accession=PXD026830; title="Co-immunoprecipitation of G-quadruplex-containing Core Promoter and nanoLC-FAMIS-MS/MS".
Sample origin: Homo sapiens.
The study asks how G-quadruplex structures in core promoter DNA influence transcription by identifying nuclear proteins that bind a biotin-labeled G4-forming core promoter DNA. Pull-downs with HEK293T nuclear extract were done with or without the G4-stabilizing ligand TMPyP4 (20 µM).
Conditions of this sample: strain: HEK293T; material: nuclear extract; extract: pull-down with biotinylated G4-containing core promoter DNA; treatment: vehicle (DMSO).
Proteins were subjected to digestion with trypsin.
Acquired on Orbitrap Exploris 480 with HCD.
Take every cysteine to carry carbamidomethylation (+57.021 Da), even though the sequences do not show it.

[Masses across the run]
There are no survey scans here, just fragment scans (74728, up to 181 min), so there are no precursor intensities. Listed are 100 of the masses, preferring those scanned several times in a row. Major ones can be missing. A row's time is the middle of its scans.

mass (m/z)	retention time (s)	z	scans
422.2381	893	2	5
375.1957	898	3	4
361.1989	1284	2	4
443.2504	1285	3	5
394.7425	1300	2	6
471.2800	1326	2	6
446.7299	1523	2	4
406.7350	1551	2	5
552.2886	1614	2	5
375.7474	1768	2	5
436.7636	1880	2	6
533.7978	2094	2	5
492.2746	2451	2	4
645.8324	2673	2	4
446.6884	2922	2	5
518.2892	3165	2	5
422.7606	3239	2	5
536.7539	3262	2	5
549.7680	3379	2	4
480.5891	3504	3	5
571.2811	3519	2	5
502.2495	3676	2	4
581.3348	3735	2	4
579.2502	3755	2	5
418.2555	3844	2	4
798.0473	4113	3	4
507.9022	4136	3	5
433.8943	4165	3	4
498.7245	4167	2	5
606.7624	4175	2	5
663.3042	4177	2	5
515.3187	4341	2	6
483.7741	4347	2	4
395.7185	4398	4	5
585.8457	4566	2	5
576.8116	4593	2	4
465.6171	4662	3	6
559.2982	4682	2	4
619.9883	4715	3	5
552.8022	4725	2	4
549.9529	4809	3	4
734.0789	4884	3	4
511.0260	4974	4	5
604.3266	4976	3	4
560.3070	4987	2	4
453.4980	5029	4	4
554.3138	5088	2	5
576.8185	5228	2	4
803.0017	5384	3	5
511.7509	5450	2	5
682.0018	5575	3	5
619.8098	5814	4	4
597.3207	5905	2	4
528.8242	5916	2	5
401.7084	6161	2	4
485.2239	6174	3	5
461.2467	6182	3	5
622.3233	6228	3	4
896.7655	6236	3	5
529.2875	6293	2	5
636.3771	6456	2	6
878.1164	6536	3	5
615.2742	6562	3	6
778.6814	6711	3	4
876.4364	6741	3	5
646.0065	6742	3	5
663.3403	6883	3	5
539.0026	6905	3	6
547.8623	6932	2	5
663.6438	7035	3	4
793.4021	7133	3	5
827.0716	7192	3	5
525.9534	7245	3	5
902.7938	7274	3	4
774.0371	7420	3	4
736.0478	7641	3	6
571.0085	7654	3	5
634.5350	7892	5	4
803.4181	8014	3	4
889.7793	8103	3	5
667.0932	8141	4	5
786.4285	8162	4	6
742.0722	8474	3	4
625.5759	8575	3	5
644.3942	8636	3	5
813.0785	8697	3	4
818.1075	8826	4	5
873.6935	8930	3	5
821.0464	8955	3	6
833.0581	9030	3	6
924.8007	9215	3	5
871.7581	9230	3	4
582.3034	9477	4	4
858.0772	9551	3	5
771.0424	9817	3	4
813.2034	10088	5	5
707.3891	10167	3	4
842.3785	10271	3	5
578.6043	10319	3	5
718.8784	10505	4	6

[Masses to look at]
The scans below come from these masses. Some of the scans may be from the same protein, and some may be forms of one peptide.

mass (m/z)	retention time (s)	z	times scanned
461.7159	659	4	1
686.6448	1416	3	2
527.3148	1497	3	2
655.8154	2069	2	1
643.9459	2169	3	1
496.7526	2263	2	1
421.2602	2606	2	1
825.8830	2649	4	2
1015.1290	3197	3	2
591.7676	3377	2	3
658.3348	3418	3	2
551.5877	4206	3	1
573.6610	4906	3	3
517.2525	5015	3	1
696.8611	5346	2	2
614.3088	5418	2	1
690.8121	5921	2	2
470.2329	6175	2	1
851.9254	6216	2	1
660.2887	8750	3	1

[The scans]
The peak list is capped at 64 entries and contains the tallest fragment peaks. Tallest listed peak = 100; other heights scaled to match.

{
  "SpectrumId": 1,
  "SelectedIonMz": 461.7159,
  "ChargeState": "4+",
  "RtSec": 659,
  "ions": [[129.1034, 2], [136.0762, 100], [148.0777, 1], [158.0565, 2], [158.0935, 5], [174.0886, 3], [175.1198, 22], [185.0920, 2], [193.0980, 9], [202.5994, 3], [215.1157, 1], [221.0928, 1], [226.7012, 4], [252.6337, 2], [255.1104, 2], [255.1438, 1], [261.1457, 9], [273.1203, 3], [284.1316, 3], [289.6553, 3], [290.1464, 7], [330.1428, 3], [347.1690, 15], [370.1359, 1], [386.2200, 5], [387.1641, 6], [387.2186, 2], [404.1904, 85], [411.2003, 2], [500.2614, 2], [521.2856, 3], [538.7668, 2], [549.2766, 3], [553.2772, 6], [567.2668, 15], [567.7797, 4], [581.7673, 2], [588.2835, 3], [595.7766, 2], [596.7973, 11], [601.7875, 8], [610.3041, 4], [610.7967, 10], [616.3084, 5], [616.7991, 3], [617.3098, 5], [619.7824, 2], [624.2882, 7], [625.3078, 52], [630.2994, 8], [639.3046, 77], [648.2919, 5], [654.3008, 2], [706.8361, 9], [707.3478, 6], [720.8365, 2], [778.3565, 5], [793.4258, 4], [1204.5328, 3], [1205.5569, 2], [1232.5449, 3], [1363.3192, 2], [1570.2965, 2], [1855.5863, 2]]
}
Fragment matches: 175.1198 -> y1 +R, 290.1464 -> y2 +D, 347.1690 -> y3 +G, 174.0886 -> y3(2+), 404.1904 -> y4 +G, 202.5994 -> y4(2+), 720.8365 -> b13(2+), 158.0935 -> y1-17, 273.1203 -> y2-17, 330.1428 -> y3-17, 387.1641 -> y4-17, 549.2766 -> y10-18(2+)
Ranking:
#1 EMDAQGPKQMNIPGGDR (confidence 0.80)

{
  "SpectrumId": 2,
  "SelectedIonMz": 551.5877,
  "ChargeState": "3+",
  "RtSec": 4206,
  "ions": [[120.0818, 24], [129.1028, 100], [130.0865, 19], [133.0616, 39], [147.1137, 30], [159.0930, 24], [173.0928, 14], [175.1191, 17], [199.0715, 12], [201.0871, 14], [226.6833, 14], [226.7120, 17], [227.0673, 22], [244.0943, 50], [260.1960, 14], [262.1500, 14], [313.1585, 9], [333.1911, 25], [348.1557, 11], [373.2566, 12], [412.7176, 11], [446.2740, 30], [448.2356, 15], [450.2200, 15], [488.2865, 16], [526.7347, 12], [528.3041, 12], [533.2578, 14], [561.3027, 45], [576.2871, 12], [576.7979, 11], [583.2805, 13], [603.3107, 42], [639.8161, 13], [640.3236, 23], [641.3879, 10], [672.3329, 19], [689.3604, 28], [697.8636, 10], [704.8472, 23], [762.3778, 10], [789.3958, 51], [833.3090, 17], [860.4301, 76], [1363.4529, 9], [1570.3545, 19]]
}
Fragment matches: 175.1191 -> y1 +R, 262.1500 -> y2 +S, 333.1911 -> y3 +A, 446.2740 -> y4 +I, 583.2805 -> y5 +D(+21.98), 412.7176 -> y7(2+) +LQ, 448.2356 -> y8(2+) +A, 576.2871 -> y10(2+) +QQ, 640.3236 -> y11(2+) +Q, 704.8472 -> y12(2+) +E, 227.0673 -> b2-18
Ranking:
#1 EDEQQQALQDIASR with a sodium ion in place of a proton (+21.982 Da); the site is not settled (confidence 0.90)

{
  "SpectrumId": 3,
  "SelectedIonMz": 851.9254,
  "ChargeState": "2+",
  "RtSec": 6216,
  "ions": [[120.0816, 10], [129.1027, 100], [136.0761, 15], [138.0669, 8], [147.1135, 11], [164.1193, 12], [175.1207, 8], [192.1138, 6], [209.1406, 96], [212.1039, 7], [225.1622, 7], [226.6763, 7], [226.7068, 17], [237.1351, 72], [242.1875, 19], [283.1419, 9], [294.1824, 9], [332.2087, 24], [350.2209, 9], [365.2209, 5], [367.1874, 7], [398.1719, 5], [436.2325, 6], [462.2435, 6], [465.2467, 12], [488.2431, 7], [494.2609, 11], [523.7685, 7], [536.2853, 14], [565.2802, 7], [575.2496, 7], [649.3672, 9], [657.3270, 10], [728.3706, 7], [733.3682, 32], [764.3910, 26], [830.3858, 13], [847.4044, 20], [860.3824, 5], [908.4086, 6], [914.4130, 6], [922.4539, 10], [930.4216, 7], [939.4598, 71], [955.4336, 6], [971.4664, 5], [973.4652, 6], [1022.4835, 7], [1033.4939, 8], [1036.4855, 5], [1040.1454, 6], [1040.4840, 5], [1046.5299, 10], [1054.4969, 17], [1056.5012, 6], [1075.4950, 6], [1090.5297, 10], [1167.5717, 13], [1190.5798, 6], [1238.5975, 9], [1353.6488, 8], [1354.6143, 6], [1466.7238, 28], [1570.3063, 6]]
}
Fragment matches: 147.1135 -> y1 +K, 294.1824 -> y2 +F, 365.2209 -> y3 +A, 494.2609 -> y4 +E, 657.3270 -> y5 +Y, 728.3706 -> y6 +A, 939.4598 -> y8 +PN, 1054.4969 -> y9 +D, 1167.5717 -> y10 +L, 1238.5975 -> y11 +A, 1353.6488 -> y12 +D, 1466.7238 -> y13 +L, 237.1351 -> b2 +HV, 350.2209 -> b3 +L, 465.2467 -> b4 +D, 536.2853 -> b5 +A, 649.3672 -> b6 +L, 764.3910 -> b7 +D, 488.2431 -> b9(2+) +PN, 1046.5299 -> b10 +A, 523.7685 -> b10(2+), 129.1027 -> y1-18, 1036.4855 -> y9-18, 332.2087 -> b3-18, 209.1406 -> a2, 212.1039 -> int(PN), 283.1419 -> int(PNA), 575.2496 -> int(PNAYE), 120.0816 -> immonium F, 136.0761 -> immonium Y
Ranking:
#1 HVLDALDPNAYEAFK (confidence 0.99)

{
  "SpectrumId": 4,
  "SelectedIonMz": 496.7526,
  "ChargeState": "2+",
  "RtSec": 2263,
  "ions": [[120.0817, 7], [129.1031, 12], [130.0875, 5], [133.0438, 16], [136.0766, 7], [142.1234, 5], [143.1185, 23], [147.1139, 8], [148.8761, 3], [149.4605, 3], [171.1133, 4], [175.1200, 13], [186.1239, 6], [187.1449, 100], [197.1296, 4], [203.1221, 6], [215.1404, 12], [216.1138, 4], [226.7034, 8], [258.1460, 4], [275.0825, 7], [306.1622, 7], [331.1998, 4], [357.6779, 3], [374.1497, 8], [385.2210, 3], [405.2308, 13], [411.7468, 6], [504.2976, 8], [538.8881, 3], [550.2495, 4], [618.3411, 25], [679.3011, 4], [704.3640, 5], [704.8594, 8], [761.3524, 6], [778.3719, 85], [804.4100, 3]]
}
Fragment matches: 175.1200 -> y1 +R, 306.1622 -> y2 +M, 405.2308 -> y3 +V, 504.2976 -> y4 +V, 618.3411 -> y5 +N, 778.3719 -> y6 +C, 215.1404 -> b2 +TL, 761.3524 -> y6-17, 197.1296 -> b2-18, 187.1449 -> a2, 275.0825 -> int(CN), 374.1497 -> int(CNV), 133.0438 -> immonium C(cam)
Ranking:
#1 TLCNVVMR (confidence 0.99)

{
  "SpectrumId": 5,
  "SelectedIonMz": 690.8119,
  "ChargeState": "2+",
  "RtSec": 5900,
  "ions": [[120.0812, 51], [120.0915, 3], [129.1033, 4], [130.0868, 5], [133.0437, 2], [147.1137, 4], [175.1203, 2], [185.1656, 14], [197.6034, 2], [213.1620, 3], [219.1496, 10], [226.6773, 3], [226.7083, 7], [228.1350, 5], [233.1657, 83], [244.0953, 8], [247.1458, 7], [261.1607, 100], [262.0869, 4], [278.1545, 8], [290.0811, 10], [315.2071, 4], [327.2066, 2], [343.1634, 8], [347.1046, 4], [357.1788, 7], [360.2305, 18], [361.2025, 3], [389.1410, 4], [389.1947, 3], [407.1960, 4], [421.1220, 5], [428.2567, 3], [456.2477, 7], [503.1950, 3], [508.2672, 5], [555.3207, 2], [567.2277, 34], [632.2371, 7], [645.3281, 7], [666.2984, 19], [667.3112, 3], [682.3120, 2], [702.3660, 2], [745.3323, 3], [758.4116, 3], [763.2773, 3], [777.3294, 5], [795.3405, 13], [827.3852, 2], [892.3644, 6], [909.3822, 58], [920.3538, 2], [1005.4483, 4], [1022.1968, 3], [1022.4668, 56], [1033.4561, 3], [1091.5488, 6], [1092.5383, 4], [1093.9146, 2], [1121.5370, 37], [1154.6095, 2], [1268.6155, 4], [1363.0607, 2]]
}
Fragment matches: 175.1203 -> y1 +R, 361.2025 -> y2 +W, 508.2672 -> y3 +F, 645.3281 -> y4 +H, 758.4116 -> y5 +L, 1091.5488 -> y8 +GFE, 290.0811 -> b2 +CE, 347.1046 -> b3 +G, 133.0437 -> a1, 262.0869 -> a2, 682.3120 -> parent-17(2+), 120.0812 -> immonium F
Ranking:
#1 CEGFELHFWR (confidence 0.90)
Probably co-isolated: LFVINEVCEMK (2+), giving 147.1137 -> y1, 261.1607 -> b2, 278.1545 -> y2, 360.2305 -> b3, 407.1960 -> y3, 567.2277 -> y4, 666.2984 -> y5, 795.3405 -> y6, 909.3822 -> y7, 1022.4668 -> y8, 1121.5370 -> y9, 1268.6155 -> y10

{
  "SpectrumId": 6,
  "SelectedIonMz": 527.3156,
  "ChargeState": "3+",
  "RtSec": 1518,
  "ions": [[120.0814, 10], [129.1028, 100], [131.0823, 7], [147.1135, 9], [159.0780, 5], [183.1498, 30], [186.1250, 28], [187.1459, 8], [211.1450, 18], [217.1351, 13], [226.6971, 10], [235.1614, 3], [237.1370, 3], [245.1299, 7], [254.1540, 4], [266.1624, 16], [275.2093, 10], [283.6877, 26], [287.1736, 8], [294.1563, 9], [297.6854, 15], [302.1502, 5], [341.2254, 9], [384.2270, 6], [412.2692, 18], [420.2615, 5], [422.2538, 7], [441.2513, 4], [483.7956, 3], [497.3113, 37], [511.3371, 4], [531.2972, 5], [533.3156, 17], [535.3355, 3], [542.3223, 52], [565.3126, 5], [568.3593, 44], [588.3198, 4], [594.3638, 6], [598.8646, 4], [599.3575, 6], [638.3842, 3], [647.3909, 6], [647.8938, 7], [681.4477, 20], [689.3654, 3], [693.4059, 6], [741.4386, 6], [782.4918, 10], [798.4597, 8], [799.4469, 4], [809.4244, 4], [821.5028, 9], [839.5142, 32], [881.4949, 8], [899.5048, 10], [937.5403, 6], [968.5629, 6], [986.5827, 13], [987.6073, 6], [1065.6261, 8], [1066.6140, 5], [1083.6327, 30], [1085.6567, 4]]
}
Fragment matches: 147.1135 -> y1 +K, 275.2093 -> y2 +K, 412.2692 -> y3 +H, 511.3371 -> y4 +V, 568.3593 -> y5 +G, 681.4477 -> y6 +L, 341.2254 -> y6(2+), 782.4918 -> y7 +T, 839.5142 -> y8 +G, 420.2615 -> y8(2+), 986.5827 -> y9 +F, 1083.6327 -> y10 +P, 542.3223 -> y10(2+), 598.8646 -> y11(2+) +L, 647.3909 -> y12(2+) +P, 159.0780 -> b2 +TG, 287.1736 -> b3 +K, 384.2270 -> b4 +P, 497.3113 -> b5 +L, 594.3638 -> b6 +P, 297.6854 -> b6(2+), 741.4386 -> b7 +F, 798.4597 -> b8 +G, 899.5048 -> b9 +T, 129.1028 -> y1-18, 821.5028 -> y8-18, 1065.6261 -> y10-18, 1066.6140 -> y10-17, 533.3156 -> y10-18(2+), 638.3842 -> y12-18(2+), 881.4949 -> b9-18, 441.2513 -> b9-18(2+), 131.0823 -> a2, 183.1498 -> int(PL-28), 186.1250 -> int(GK), 211.1450 -> int(PL), 217.1351 -> int(PF-28), 237.1370 -> int(VH), 245.1299 -> int(PF), 266.1624 -> int(HK), 294.1563 -> int(GVH), 302.1502 -> int(PFG), 422.2538 -> int(GVHK), 120.0814 -> immonium F, 647.8938 -> y12(2+) M+1
Ranking:
#1 TGKPLPFGTLGVHKK (confidence 0.99)

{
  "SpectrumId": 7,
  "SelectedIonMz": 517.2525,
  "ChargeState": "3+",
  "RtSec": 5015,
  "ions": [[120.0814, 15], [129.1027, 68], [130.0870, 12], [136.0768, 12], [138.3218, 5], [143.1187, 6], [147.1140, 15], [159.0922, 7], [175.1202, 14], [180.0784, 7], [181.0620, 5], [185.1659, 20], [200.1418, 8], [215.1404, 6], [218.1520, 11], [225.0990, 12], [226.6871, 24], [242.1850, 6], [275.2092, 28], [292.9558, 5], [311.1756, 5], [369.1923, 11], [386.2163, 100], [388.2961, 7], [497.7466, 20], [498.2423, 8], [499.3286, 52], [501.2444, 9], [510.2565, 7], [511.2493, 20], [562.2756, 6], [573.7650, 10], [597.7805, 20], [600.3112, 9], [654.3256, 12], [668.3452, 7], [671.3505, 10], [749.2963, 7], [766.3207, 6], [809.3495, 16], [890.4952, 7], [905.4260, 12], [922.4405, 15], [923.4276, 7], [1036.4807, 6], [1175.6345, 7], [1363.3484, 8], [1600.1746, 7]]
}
Fragment matches: 175.1202 -> y1 +R, 386.2163 -> y3 +PN, 501.2444 -> y4 +D, 600.3112 -> y5 +V, 671.3505 -> y6 +A, 597.7805 -> y11(2+), 654.3256 -> y12(2+) +L, 766.3207 -> b7, 369.1923 -> y3-17, 225.0990 -> b2-18, 749.2963 -> b7-17, 511.2493 -> parent-18(3+)
Ranking:
#1 QNLAEMGLAVDPNR plus a sodium ion in place of a proton (+21.982 Da), site not determined (confidence 0.90)

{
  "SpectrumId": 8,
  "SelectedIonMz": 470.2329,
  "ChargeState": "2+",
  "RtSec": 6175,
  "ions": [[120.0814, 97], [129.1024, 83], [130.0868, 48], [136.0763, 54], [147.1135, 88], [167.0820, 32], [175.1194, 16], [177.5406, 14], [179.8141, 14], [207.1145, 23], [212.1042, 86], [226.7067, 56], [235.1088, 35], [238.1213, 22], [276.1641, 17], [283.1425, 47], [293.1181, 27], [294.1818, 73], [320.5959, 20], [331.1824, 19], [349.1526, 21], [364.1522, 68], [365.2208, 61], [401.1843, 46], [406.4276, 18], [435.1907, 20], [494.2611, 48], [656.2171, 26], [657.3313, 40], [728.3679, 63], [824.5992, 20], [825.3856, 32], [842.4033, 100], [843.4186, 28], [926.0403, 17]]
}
Relative to scan 3, this peptide measures about 763.38 Da lighter. Shared peaks include scan 3's y1, y2, y3, y4, y5 and y6. Shifted by that mass: scan 3's b10 to 283.1425 (b3 here).
Fragment matches: 147.1135 -> y1 +K, 294.1818 -> y2 +F, 365.2208 -> y3 +A, 494.2611 -> y4 +E, 657.3313 -> y5 +Y, 728.3679 -> y6 +A, 842.4033 -> y7 +N, 212.1042 -> b2 +PN, 283.1425 -> b3 +A, 129.1024 -> y1-18, 130.0868 -> y1-17, 825.3856 -> y7-17, 207.1145 -> int(AY-28), 235.1088 -> int(AY), 349.1526 -> int(NAY), 364.1522 -> int(AYE), 435.1907 -> int(AYEA), 120.0814 -> immonium F, 136.0763 -> immonium Y
Ranking:
#1 PNAYEAFK (confidence 0.99)

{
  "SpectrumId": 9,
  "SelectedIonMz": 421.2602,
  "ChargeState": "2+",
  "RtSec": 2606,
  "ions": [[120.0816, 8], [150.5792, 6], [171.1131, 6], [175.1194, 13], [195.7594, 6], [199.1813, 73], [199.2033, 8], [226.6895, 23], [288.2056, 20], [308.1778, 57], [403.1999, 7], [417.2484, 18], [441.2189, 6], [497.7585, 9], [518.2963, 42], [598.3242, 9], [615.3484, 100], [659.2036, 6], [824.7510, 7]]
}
Fragment matches: 175.1194 -> y1 +R, 288.2056 -> y2 +L, 417.2484 -> y3 +E, 518.2963 -> y4 +T, 615.3484 -> y5 +P, 308.1778 -> y5(2+), 598.3242 -> y5-17, 199.1813 -> a2
Ranking:
#1 LIPTELR (confidence 0.99)

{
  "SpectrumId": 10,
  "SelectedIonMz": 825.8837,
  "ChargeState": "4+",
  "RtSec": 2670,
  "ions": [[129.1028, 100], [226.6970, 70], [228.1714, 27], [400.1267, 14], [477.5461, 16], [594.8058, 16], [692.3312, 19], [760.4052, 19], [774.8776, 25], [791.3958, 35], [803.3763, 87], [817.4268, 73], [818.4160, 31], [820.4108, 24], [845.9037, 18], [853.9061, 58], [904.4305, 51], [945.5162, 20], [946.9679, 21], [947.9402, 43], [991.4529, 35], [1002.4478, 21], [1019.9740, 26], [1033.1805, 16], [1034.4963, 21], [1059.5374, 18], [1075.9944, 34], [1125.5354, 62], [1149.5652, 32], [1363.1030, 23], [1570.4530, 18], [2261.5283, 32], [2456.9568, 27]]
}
Fragment matches: 760.4052 -> y8, 817.4268 -> y9 +G, 945.5162 -> y10 +K, 1059.5374 -> y11 +N, 594.8058 -> y12(2+) +E, 774.8776 -> y16(2+), 803.3763 -> y17(2+) +G, 853.9061 -> y18(2+) +T, 904.4305 -> y19(2+) +T, 947.9402 -> y20(2+) +S, 991.4529 -> y21(2+) +S, 1019.9740 -> y22(2+) +G, 692.3312 -> b6, 791.3958 -> b7 +V, 1363.1030 -> b28(2+), 1075.9944 -> y23-17(2+)
Ranking:
#1 EKADFTVVAGDEGSSTTGGSSEENKGPSGSAVSR (confidence 0.90)

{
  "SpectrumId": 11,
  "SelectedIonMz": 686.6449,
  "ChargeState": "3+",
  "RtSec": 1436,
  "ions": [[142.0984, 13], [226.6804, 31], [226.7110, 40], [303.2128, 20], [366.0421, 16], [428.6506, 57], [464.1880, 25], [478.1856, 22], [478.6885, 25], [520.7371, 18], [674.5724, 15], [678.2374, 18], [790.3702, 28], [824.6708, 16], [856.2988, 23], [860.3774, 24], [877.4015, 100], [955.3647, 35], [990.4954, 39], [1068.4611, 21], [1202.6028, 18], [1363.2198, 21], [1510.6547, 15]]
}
Fragment matches: 303.2128 -> y2 +RK, 790.3702 -> y6, 877.4015 -> y7 +S, 990.4954 -> y8 +L, 856.2988 -> b7, 428.6506 -> b7(2+), 955.3647 -> b8 +V, 478.1856 -> b8(2+), 1068.4611 -> b9 +L, 860.3774 -> y7-17, 478.6885 -> b8(2+) M+1
Ranking:
#1 CGQEEHDVLLSNEEDRK (confidence 0.90)

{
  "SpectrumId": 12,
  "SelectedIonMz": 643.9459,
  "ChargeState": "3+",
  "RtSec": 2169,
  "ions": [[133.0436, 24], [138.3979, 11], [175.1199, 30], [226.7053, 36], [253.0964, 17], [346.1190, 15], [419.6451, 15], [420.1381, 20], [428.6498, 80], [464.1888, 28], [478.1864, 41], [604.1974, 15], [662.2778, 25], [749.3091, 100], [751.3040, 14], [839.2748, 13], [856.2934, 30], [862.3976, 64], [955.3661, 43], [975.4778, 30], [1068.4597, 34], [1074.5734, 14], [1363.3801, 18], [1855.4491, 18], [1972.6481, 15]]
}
Against scan 11, this peptide measures about 128.10 Da lighter. Shared peaks include that scan's b7, b7(2+), b8, b8(2+) and b9. Shifted by that mass: that scan's y2 to 175.1199 (y1 here), y6 to 662.2778 (y5 here), y7 to 749.3091 (y6 here), y8 to 862.3976 (y7 here).
Fragment matches: 175.1199 -> y1 +R, 662.2778 -> y5, 749.3091 -> y6 +S, 862.3976 -> y7 +L, 975.4778 -> y8 +L, 346.1190 -> b3 +CGQ, 856.2934 -> b7, 428.6498 -> b7(2+), 955.3661 -> b8 +V, 478.1864 -> b8(2+), 1068.4597 -> b9 +L, 839.2748 -> b7-17, 419.6451 -> b7-18(2+), 420.1381 -> b7-17(2+), 133.0436 -> a1, 253.0964 -> int(HD)
Ranking:
#1 CGQEEHDVLLSNEEDR (confidence 0.99)

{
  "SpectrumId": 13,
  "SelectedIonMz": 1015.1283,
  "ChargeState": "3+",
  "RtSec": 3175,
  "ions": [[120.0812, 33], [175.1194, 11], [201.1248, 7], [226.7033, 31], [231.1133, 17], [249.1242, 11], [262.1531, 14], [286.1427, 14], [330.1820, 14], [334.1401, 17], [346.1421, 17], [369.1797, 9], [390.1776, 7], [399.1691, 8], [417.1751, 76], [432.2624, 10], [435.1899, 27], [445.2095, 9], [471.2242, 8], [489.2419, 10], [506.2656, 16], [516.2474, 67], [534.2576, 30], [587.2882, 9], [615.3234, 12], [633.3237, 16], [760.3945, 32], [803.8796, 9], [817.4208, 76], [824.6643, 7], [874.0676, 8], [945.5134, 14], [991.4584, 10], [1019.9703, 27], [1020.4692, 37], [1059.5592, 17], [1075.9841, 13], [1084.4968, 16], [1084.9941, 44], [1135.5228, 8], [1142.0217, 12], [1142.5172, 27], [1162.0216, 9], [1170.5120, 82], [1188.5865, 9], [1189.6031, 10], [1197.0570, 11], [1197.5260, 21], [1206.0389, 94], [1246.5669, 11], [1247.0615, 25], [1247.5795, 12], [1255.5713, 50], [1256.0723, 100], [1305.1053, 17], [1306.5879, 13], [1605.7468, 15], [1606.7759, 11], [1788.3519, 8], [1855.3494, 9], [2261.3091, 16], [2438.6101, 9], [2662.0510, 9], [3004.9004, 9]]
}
Against scan 10, this peptide measures about 257.14 Da lighter. The peaks in common include scan 10's y8, y9, y10, y11, y21(2+) and y22(2+). Shifted by that mass: that scan's b6 to 435.1899 (b4 here), b7 to 534.2576 (b5 here).
Fragment matches: 175.1194 -> y1 +R, 262.1531 -> y2 +S, 432.2624 -> y4 +AV, 760.3945 -> y8, 817.4208 -> y9 +G, 945.5134 -> y10 +K, 1059.5592 -> y11 +N, 1188.5865 -> y12 +E, 1605.7468 -> y17, 991.4584 -> y21(2+), 1019.9703 -> y22(2+) +G, 1084.4968 -> y23(2+) +E, 1142.0217 -> y24(2+) +D, 1170.5120 -> y25(2+) +G, 1206.0389 -> y26(2+) +A, 1255.5713 -> y27(2+) +V, 1305.1053 -> y28(2+) +V, 334.1401 -> b3 +ADF, 435.1899 -> b4 +T, 534.2576 -> b5 +V, 633.3237 -> b6 +V, 1142.5172 -> b24(2+), 1306.5879 -> b28(2+), 1075.9841 -> y23-17(2+), 1162.0216 -> y25-17(2+), 1197.5260 -> y26-17(2+), 1246.5669 -> y27-18(2+), 1247.0615 -> y27-17(2+), 417.1751 -> b4-18, 516.2474 -> b5-18, 615.3234 -> b6-18, 506.2656 -> a5, 201.1248 -> int(TV), 231.1133 -> int(FT-18), 249.1242 -> int(FT), 120.0812 -> immonium F, 1020.4692 -> y22(2+) M+1, 1256.0723 -> y27(2+) M+1
Ranking:
#1 ADFTVVAGDEGSSTTGGSSEENKGPSGSAVSR (confidence 0.99)

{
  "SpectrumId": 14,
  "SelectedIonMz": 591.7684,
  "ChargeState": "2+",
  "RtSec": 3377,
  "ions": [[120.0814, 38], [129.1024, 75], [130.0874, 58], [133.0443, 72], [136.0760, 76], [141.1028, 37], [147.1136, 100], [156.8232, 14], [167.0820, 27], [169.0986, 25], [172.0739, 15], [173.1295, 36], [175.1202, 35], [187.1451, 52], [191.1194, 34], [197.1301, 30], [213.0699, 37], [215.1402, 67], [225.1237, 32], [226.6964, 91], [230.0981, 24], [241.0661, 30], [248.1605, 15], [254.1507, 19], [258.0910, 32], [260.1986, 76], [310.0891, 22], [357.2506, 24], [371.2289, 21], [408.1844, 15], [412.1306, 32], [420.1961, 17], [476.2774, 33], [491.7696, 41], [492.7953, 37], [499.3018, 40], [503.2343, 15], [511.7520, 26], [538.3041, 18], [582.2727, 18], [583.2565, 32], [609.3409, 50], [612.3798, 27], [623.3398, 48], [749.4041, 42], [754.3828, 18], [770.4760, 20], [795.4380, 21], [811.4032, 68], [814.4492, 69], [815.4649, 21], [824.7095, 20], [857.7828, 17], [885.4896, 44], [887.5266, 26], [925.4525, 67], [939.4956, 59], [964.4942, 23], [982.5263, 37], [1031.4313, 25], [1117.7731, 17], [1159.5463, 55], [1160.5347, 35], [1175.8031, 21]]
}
Fragment matches: 147.1136 -> y1 +K, 260.1986 -> y2 +I, 476.2774 -> y4 +SE, 623.3398 -> y5 +F, 754.3828 -> y6 +M, 811.4032 -> y7 +G, 925.4525 -> y8 +N, 511.7520 -> y9(2+) +P, 258.0910 -> b2 +CP, 129.1024 -> y1-18, 130.0874 -> y1-17, 371.2289 -> y3-18, 503.2343 -> y9-17(2+), 412.1306 -> b4-17, 133.0443 -> a1, 230.0981 -> a2, 583.2565 -> parent-17(2+), 120.0814 -> immonium F
Ranking:
#1 CPNGMFSEIK (confidence 0.99)

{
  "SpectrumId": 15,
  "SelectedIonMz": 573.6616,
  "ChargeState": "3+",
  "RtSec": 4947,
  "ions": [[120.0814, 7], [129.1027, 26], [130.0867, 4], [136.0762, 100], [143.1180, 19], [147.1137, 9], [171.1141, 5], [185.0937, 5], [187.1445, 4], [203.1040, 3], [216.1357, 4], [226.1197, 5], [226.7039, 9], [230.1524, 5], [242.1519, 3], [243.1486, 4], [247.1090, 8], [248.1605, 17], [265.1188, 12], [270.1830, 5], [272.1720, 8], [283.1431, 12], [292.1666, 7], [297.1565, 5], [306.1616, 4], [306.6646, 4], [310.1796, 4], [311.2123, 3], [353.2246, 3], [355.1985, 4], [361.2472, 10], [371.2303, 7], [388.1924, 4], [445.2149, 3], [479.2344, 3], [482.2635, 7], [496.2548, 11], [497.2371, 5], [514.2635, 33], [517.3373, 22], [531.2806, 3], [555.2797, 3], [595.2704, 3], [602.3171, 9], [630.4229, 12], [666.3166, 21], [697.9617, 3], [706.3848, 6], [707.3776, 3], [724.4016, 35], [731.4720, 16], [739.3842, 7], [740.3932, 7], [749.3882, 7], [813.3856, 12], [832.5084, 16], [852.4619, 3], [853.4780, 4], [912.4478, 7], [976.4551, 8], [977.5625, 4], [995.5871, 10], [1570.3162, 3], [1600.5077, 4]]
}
Fragment matches: 147.1137 -> y1 +K, 248.1605 -> y2 +T, 361.2472 -> y3 +I, 517.3373 -> y5 +GV, 630.4229 -> y6 +L, 731.4720 -> y7 +T, 832.5084 -> y8 +T, 995.5871 -> y9 +Y, 243.1486 -> b2 +KN, 514.2635 -> b5 +PSS, 306.1616 -> b6(2+) +P, 724.4016 -> b7 +L, 129.1027 -> y1-18, 130.0867 -> y1-17, 230.1524 -> y2-18, 977.5625 -> y9-18, 226.1197 -> b2-17, 496.2548 -> b5-18, 497.2371 -> b5-17, 297.1565 -> b6-18(2+), 706.3848 -> b7-18, 707.3776 -> b7-17, 143.1180 -> int(LG-28), 171.1141 -> int(LG), 185.0937 -> int(PS), 203.1040 -> int(TT), 247.1090 -> int(YT-18), 265.1188 -> int(YT), 270.1830 -> int(LGV), 371.2303 -> int(TLGV), 482.2635 -> int(PSSPL), 136.0762 -> immonium Y
Ranking:
#1 KNPSSPLYTTLGVITK (confidence 0.99)

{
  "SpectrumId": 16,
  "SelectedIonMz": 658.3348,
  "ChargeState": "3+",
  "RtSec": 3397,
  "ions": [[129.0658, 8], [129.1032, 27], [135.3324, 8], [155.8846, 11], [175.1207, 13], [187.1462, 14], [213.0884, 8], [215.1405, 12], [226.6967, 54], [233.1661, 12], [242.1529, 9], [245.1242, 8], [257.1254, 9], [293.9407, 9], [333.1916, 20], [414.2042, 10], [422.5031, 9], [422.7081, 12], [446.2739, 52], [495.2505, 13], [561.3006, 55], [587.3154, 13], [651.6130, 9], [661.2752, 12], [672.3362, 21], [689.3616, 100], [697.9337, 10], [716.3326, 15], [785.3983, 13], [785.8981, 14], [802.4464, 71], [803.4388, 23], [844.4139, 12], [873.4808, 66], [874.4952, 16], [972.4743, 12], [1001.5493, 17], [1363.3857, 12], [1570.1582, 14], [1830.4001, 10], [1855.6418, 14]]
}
Compared with scan 2, this peptide measures about 320.24 Da heavier. Shared peaks include that scan's y1, y3 and y4.
Fragment matches: 175.1207 -> y1 +R, 333.1916 -> y3 +AS, 446.2739 -> y4 +I, 561.3006 -> y5 +D, 689.3616 -> y6 +Q, 802.4464 -> y7 +L, 873.4808 -> y8 +A, 1001.5493 -> y9 +Q, 215.1405 -> b2 +LT, 587.3154 -> b5 +KED, 844.4139 -> b7 +EQ, 422.7081 -> b7(2+), 972.4743 -> b8 +Q, 245.1242 -> y2-17, 672.3362 -> y6-17, 187.1462 -> a2, 242.1529 -> int(LQ), 257.1254 -> int(QQ)
Ranking:
#1 LTKEDEQQQALQDIASR (confidence 0.99)

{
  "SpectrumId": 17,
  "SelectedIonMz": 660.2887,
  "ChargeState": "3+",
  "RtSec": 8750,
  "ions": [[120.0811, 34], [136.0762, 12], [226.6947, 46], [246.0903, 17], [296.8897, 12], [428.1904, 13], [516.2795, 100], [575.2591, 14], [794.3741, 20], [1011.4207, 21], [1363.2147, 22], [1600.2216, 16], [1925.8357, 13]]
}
Fragment matches: 516.2795 -> y5, 794.3741 -> y7 +YD, 1011.4207 -> y9 +GC, 246.0903 -> b3 +GGM, 120.0811 -> immonium F, 136.0762 -> immonium Y
Ranking:
#1 GGMMSIFLMGCYDPGSQK (confidence 0.60)

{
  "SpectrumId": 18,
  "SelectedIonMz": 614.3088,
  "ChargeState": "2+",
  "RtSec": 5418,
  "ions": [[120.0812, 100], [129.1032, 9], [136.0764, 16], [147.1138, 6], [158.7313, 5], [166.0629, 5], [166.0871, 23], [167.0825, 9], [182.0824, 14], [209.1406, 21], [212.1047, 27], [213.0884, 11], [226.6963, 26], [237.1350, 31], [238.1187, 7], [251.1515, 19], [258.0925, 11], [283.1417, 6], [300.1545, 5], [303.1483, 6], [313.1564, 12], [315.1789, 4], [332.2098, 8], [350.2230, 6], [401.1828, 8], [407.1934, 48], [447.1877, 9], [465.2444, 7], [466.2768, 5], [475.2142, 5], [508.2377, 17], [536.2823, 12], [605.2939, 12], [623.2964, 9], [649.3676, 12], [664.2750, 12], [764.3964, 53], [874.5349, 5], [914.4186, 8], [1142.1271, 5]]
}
Compared with scan 3, this peptide measures about 475.23 Da lighter. Recurring here: that scan's b2, b3, b4, b5, b6 and b7.
Fragment matches: 182.0824 -> y1 +Y, 237.1350 -> b2 +HV, 350.2230 -> b3 +L, 465.2444 -> b4 +D, 536.2823 -> b5 +A, 649.3676 -> b6 +L, 764.3964 -> b7 +D, 447.1877 -> y4-17, 332.2098 -> b3-18, 209.1406 -> a2, 605.2939 -> parent-18(2+), 283.1417 -> int(PNA), 300.1545 -> int(LDA), 136.0764 -> immonium Y
Ranking:
#1 HVLDALDPNAY (confidence 0.90)

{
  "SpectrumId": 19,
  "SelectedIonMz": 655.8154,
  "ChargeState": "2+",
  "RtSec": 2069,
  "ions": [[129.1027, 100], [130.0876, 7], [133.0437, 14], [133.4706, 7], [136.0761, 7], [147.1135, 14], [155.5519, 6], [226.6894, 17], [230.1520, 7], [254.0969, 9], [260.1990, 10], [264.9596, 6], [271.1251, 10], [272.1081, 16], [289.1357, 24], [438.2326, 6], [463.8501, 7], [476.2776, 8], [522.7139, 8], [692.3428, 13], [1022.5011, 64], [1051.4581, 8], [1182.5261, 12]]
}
Compared with scan 14, the neutral mass is about 128.09 Da heavier. The peaks in common include scan 14's y1, y2 and y4.
Fragment matches: 147.1135 -> y1 +K, 260.1990 -> y2 +I, 476.2776 -> y4 +SE, 1022.5011 -> y9, 1182.5261 -> y10 +C, 289.1357 -> b2 +KC, 1051.4581 -> b9, 129.1027 -> y1-18, 130.0876 -> y1-17, 271.1251 -> b2-18, 272.1081 -> b2-17, 133.0437 -> immonium C(cam)
Ranking:
#1 KCPNGMFSEIK (confidence 0.99)

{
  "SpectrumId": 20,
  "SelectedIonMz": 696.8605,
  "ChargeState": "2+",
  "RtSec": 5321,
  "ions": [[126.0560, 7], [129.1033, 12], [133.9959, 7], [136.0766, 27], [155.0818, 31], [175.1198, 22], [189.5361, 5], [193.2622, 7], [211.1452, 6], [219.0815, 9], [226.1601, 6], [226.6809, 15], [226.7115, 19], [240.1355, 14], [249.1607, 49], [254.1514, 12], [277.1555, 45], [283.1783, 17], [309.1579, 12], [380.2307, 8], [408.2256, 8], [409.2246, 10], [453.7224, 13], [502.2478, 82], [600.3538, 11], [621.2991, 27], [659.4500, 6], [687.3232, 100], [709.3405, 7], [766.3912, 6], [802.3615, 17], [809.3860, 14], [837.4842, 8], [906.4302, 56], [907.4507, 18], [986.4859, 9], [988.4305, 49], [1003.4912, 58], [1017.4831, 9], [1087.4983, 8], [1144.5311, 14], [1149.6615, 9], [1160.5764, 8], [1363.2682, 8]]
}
Fragment matches: 175.1198 -> y1 +R, 409.2246 -> y3 +FS, 621.2991 -> y5 +PD, 809.3860 -> y7 +ST, 906.4302 -> y8 +P, 453.7224 -> y8(2+), 1003.4912 -> y9 +P, 502.2478 -> y9(2+), 277.1555 -> b2 +LY, 249.1607 -> a2, 211.1452 -> int(LP), 136.0766 -> immonium Y
Ranking:
#1 LYLPPSTPDFSR (confidence 0.99)

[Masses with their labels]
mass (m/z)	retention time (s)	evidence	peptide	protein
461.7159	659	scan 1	EMDAQGPKQMNIPGGDR (uncertain)	TES, if the peptide is right
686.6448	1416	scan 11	CGQEEHDVLLSNEEDRK	TES
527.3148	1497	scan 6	TGKPLPFGTLGVHKK	LIG3
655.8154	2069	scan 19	KCPNGMFSEIK	LIG3
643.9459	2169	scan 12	CGQEEHDVLLSNEEDR	TES
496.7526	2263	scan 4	TLCNVVMR	IMP4
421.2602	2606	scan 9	LIPTELR	IMP4 (or a close relative)
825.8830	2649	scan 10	EKADFTVVAGDEGSSTTGGSSEENKGPSGSAVSR	LIG3
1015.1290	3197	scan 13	ADFTVVAGDEGSSTTGGSSEENKGPSGSAVSR	LIG3
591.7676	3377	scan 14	CPNGMFSEIK	LIG3
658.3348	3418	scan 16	LTKEDEQQQALQDIASR	LIG3
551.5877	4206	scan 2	EDEQQQALQDIASR with a sodium ion in place of a proton (+21.982 Da); the site is not settled	LIG3
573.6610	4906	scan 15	KNPSSPLYTTLGVITK	NSA2
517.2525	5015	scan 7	QNLAEMGLAVDPNR and a sodium ion in place of a proton (+21.982 Da), position not fixed by the fragments	NOP16
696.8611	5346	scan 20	LYLPPSTPDFSR	LIG3
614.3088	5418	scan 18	HVLDALDPNAY	LIG3
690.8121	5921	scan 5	CEGFELHFWR	TES
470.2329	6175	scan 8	PNAYEAFK	LIG3
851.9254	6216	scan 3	HVLDALDPNAYEAFK	LIG3
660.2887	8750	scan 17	GGMMSIFLMGCYDPGSQK (uncertain)	LIG3, if the peptide is right

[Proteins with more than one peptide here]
- Scans 2, 3, 6, 8, 10, 13, 14, 16, 18, 19 and 20: 11 peptides of DNA ligase 3 (LIG3, P49916). These scans cover residues 387-403, 428-442, 498-508, 568-582, 834-867 and 943-954 of its 1009 residues. Scan 17 may belong here too.
- Scans 4 and 9: 2 peptides of U3 small nucleolar ribonucleoprotein protein IMP4 (IMP4, Q96G21). These scans cover residues 41-47 and 163-170 of its 291 residues. 1 of the peptides could also come from a close relative.
- Scans 5, 11 and 12: 3 peptides of Testin (TES, Q9UGI8). These scans cover residues 29-38 and 46-62 of its 421 residues. Scan 1 may belong here too.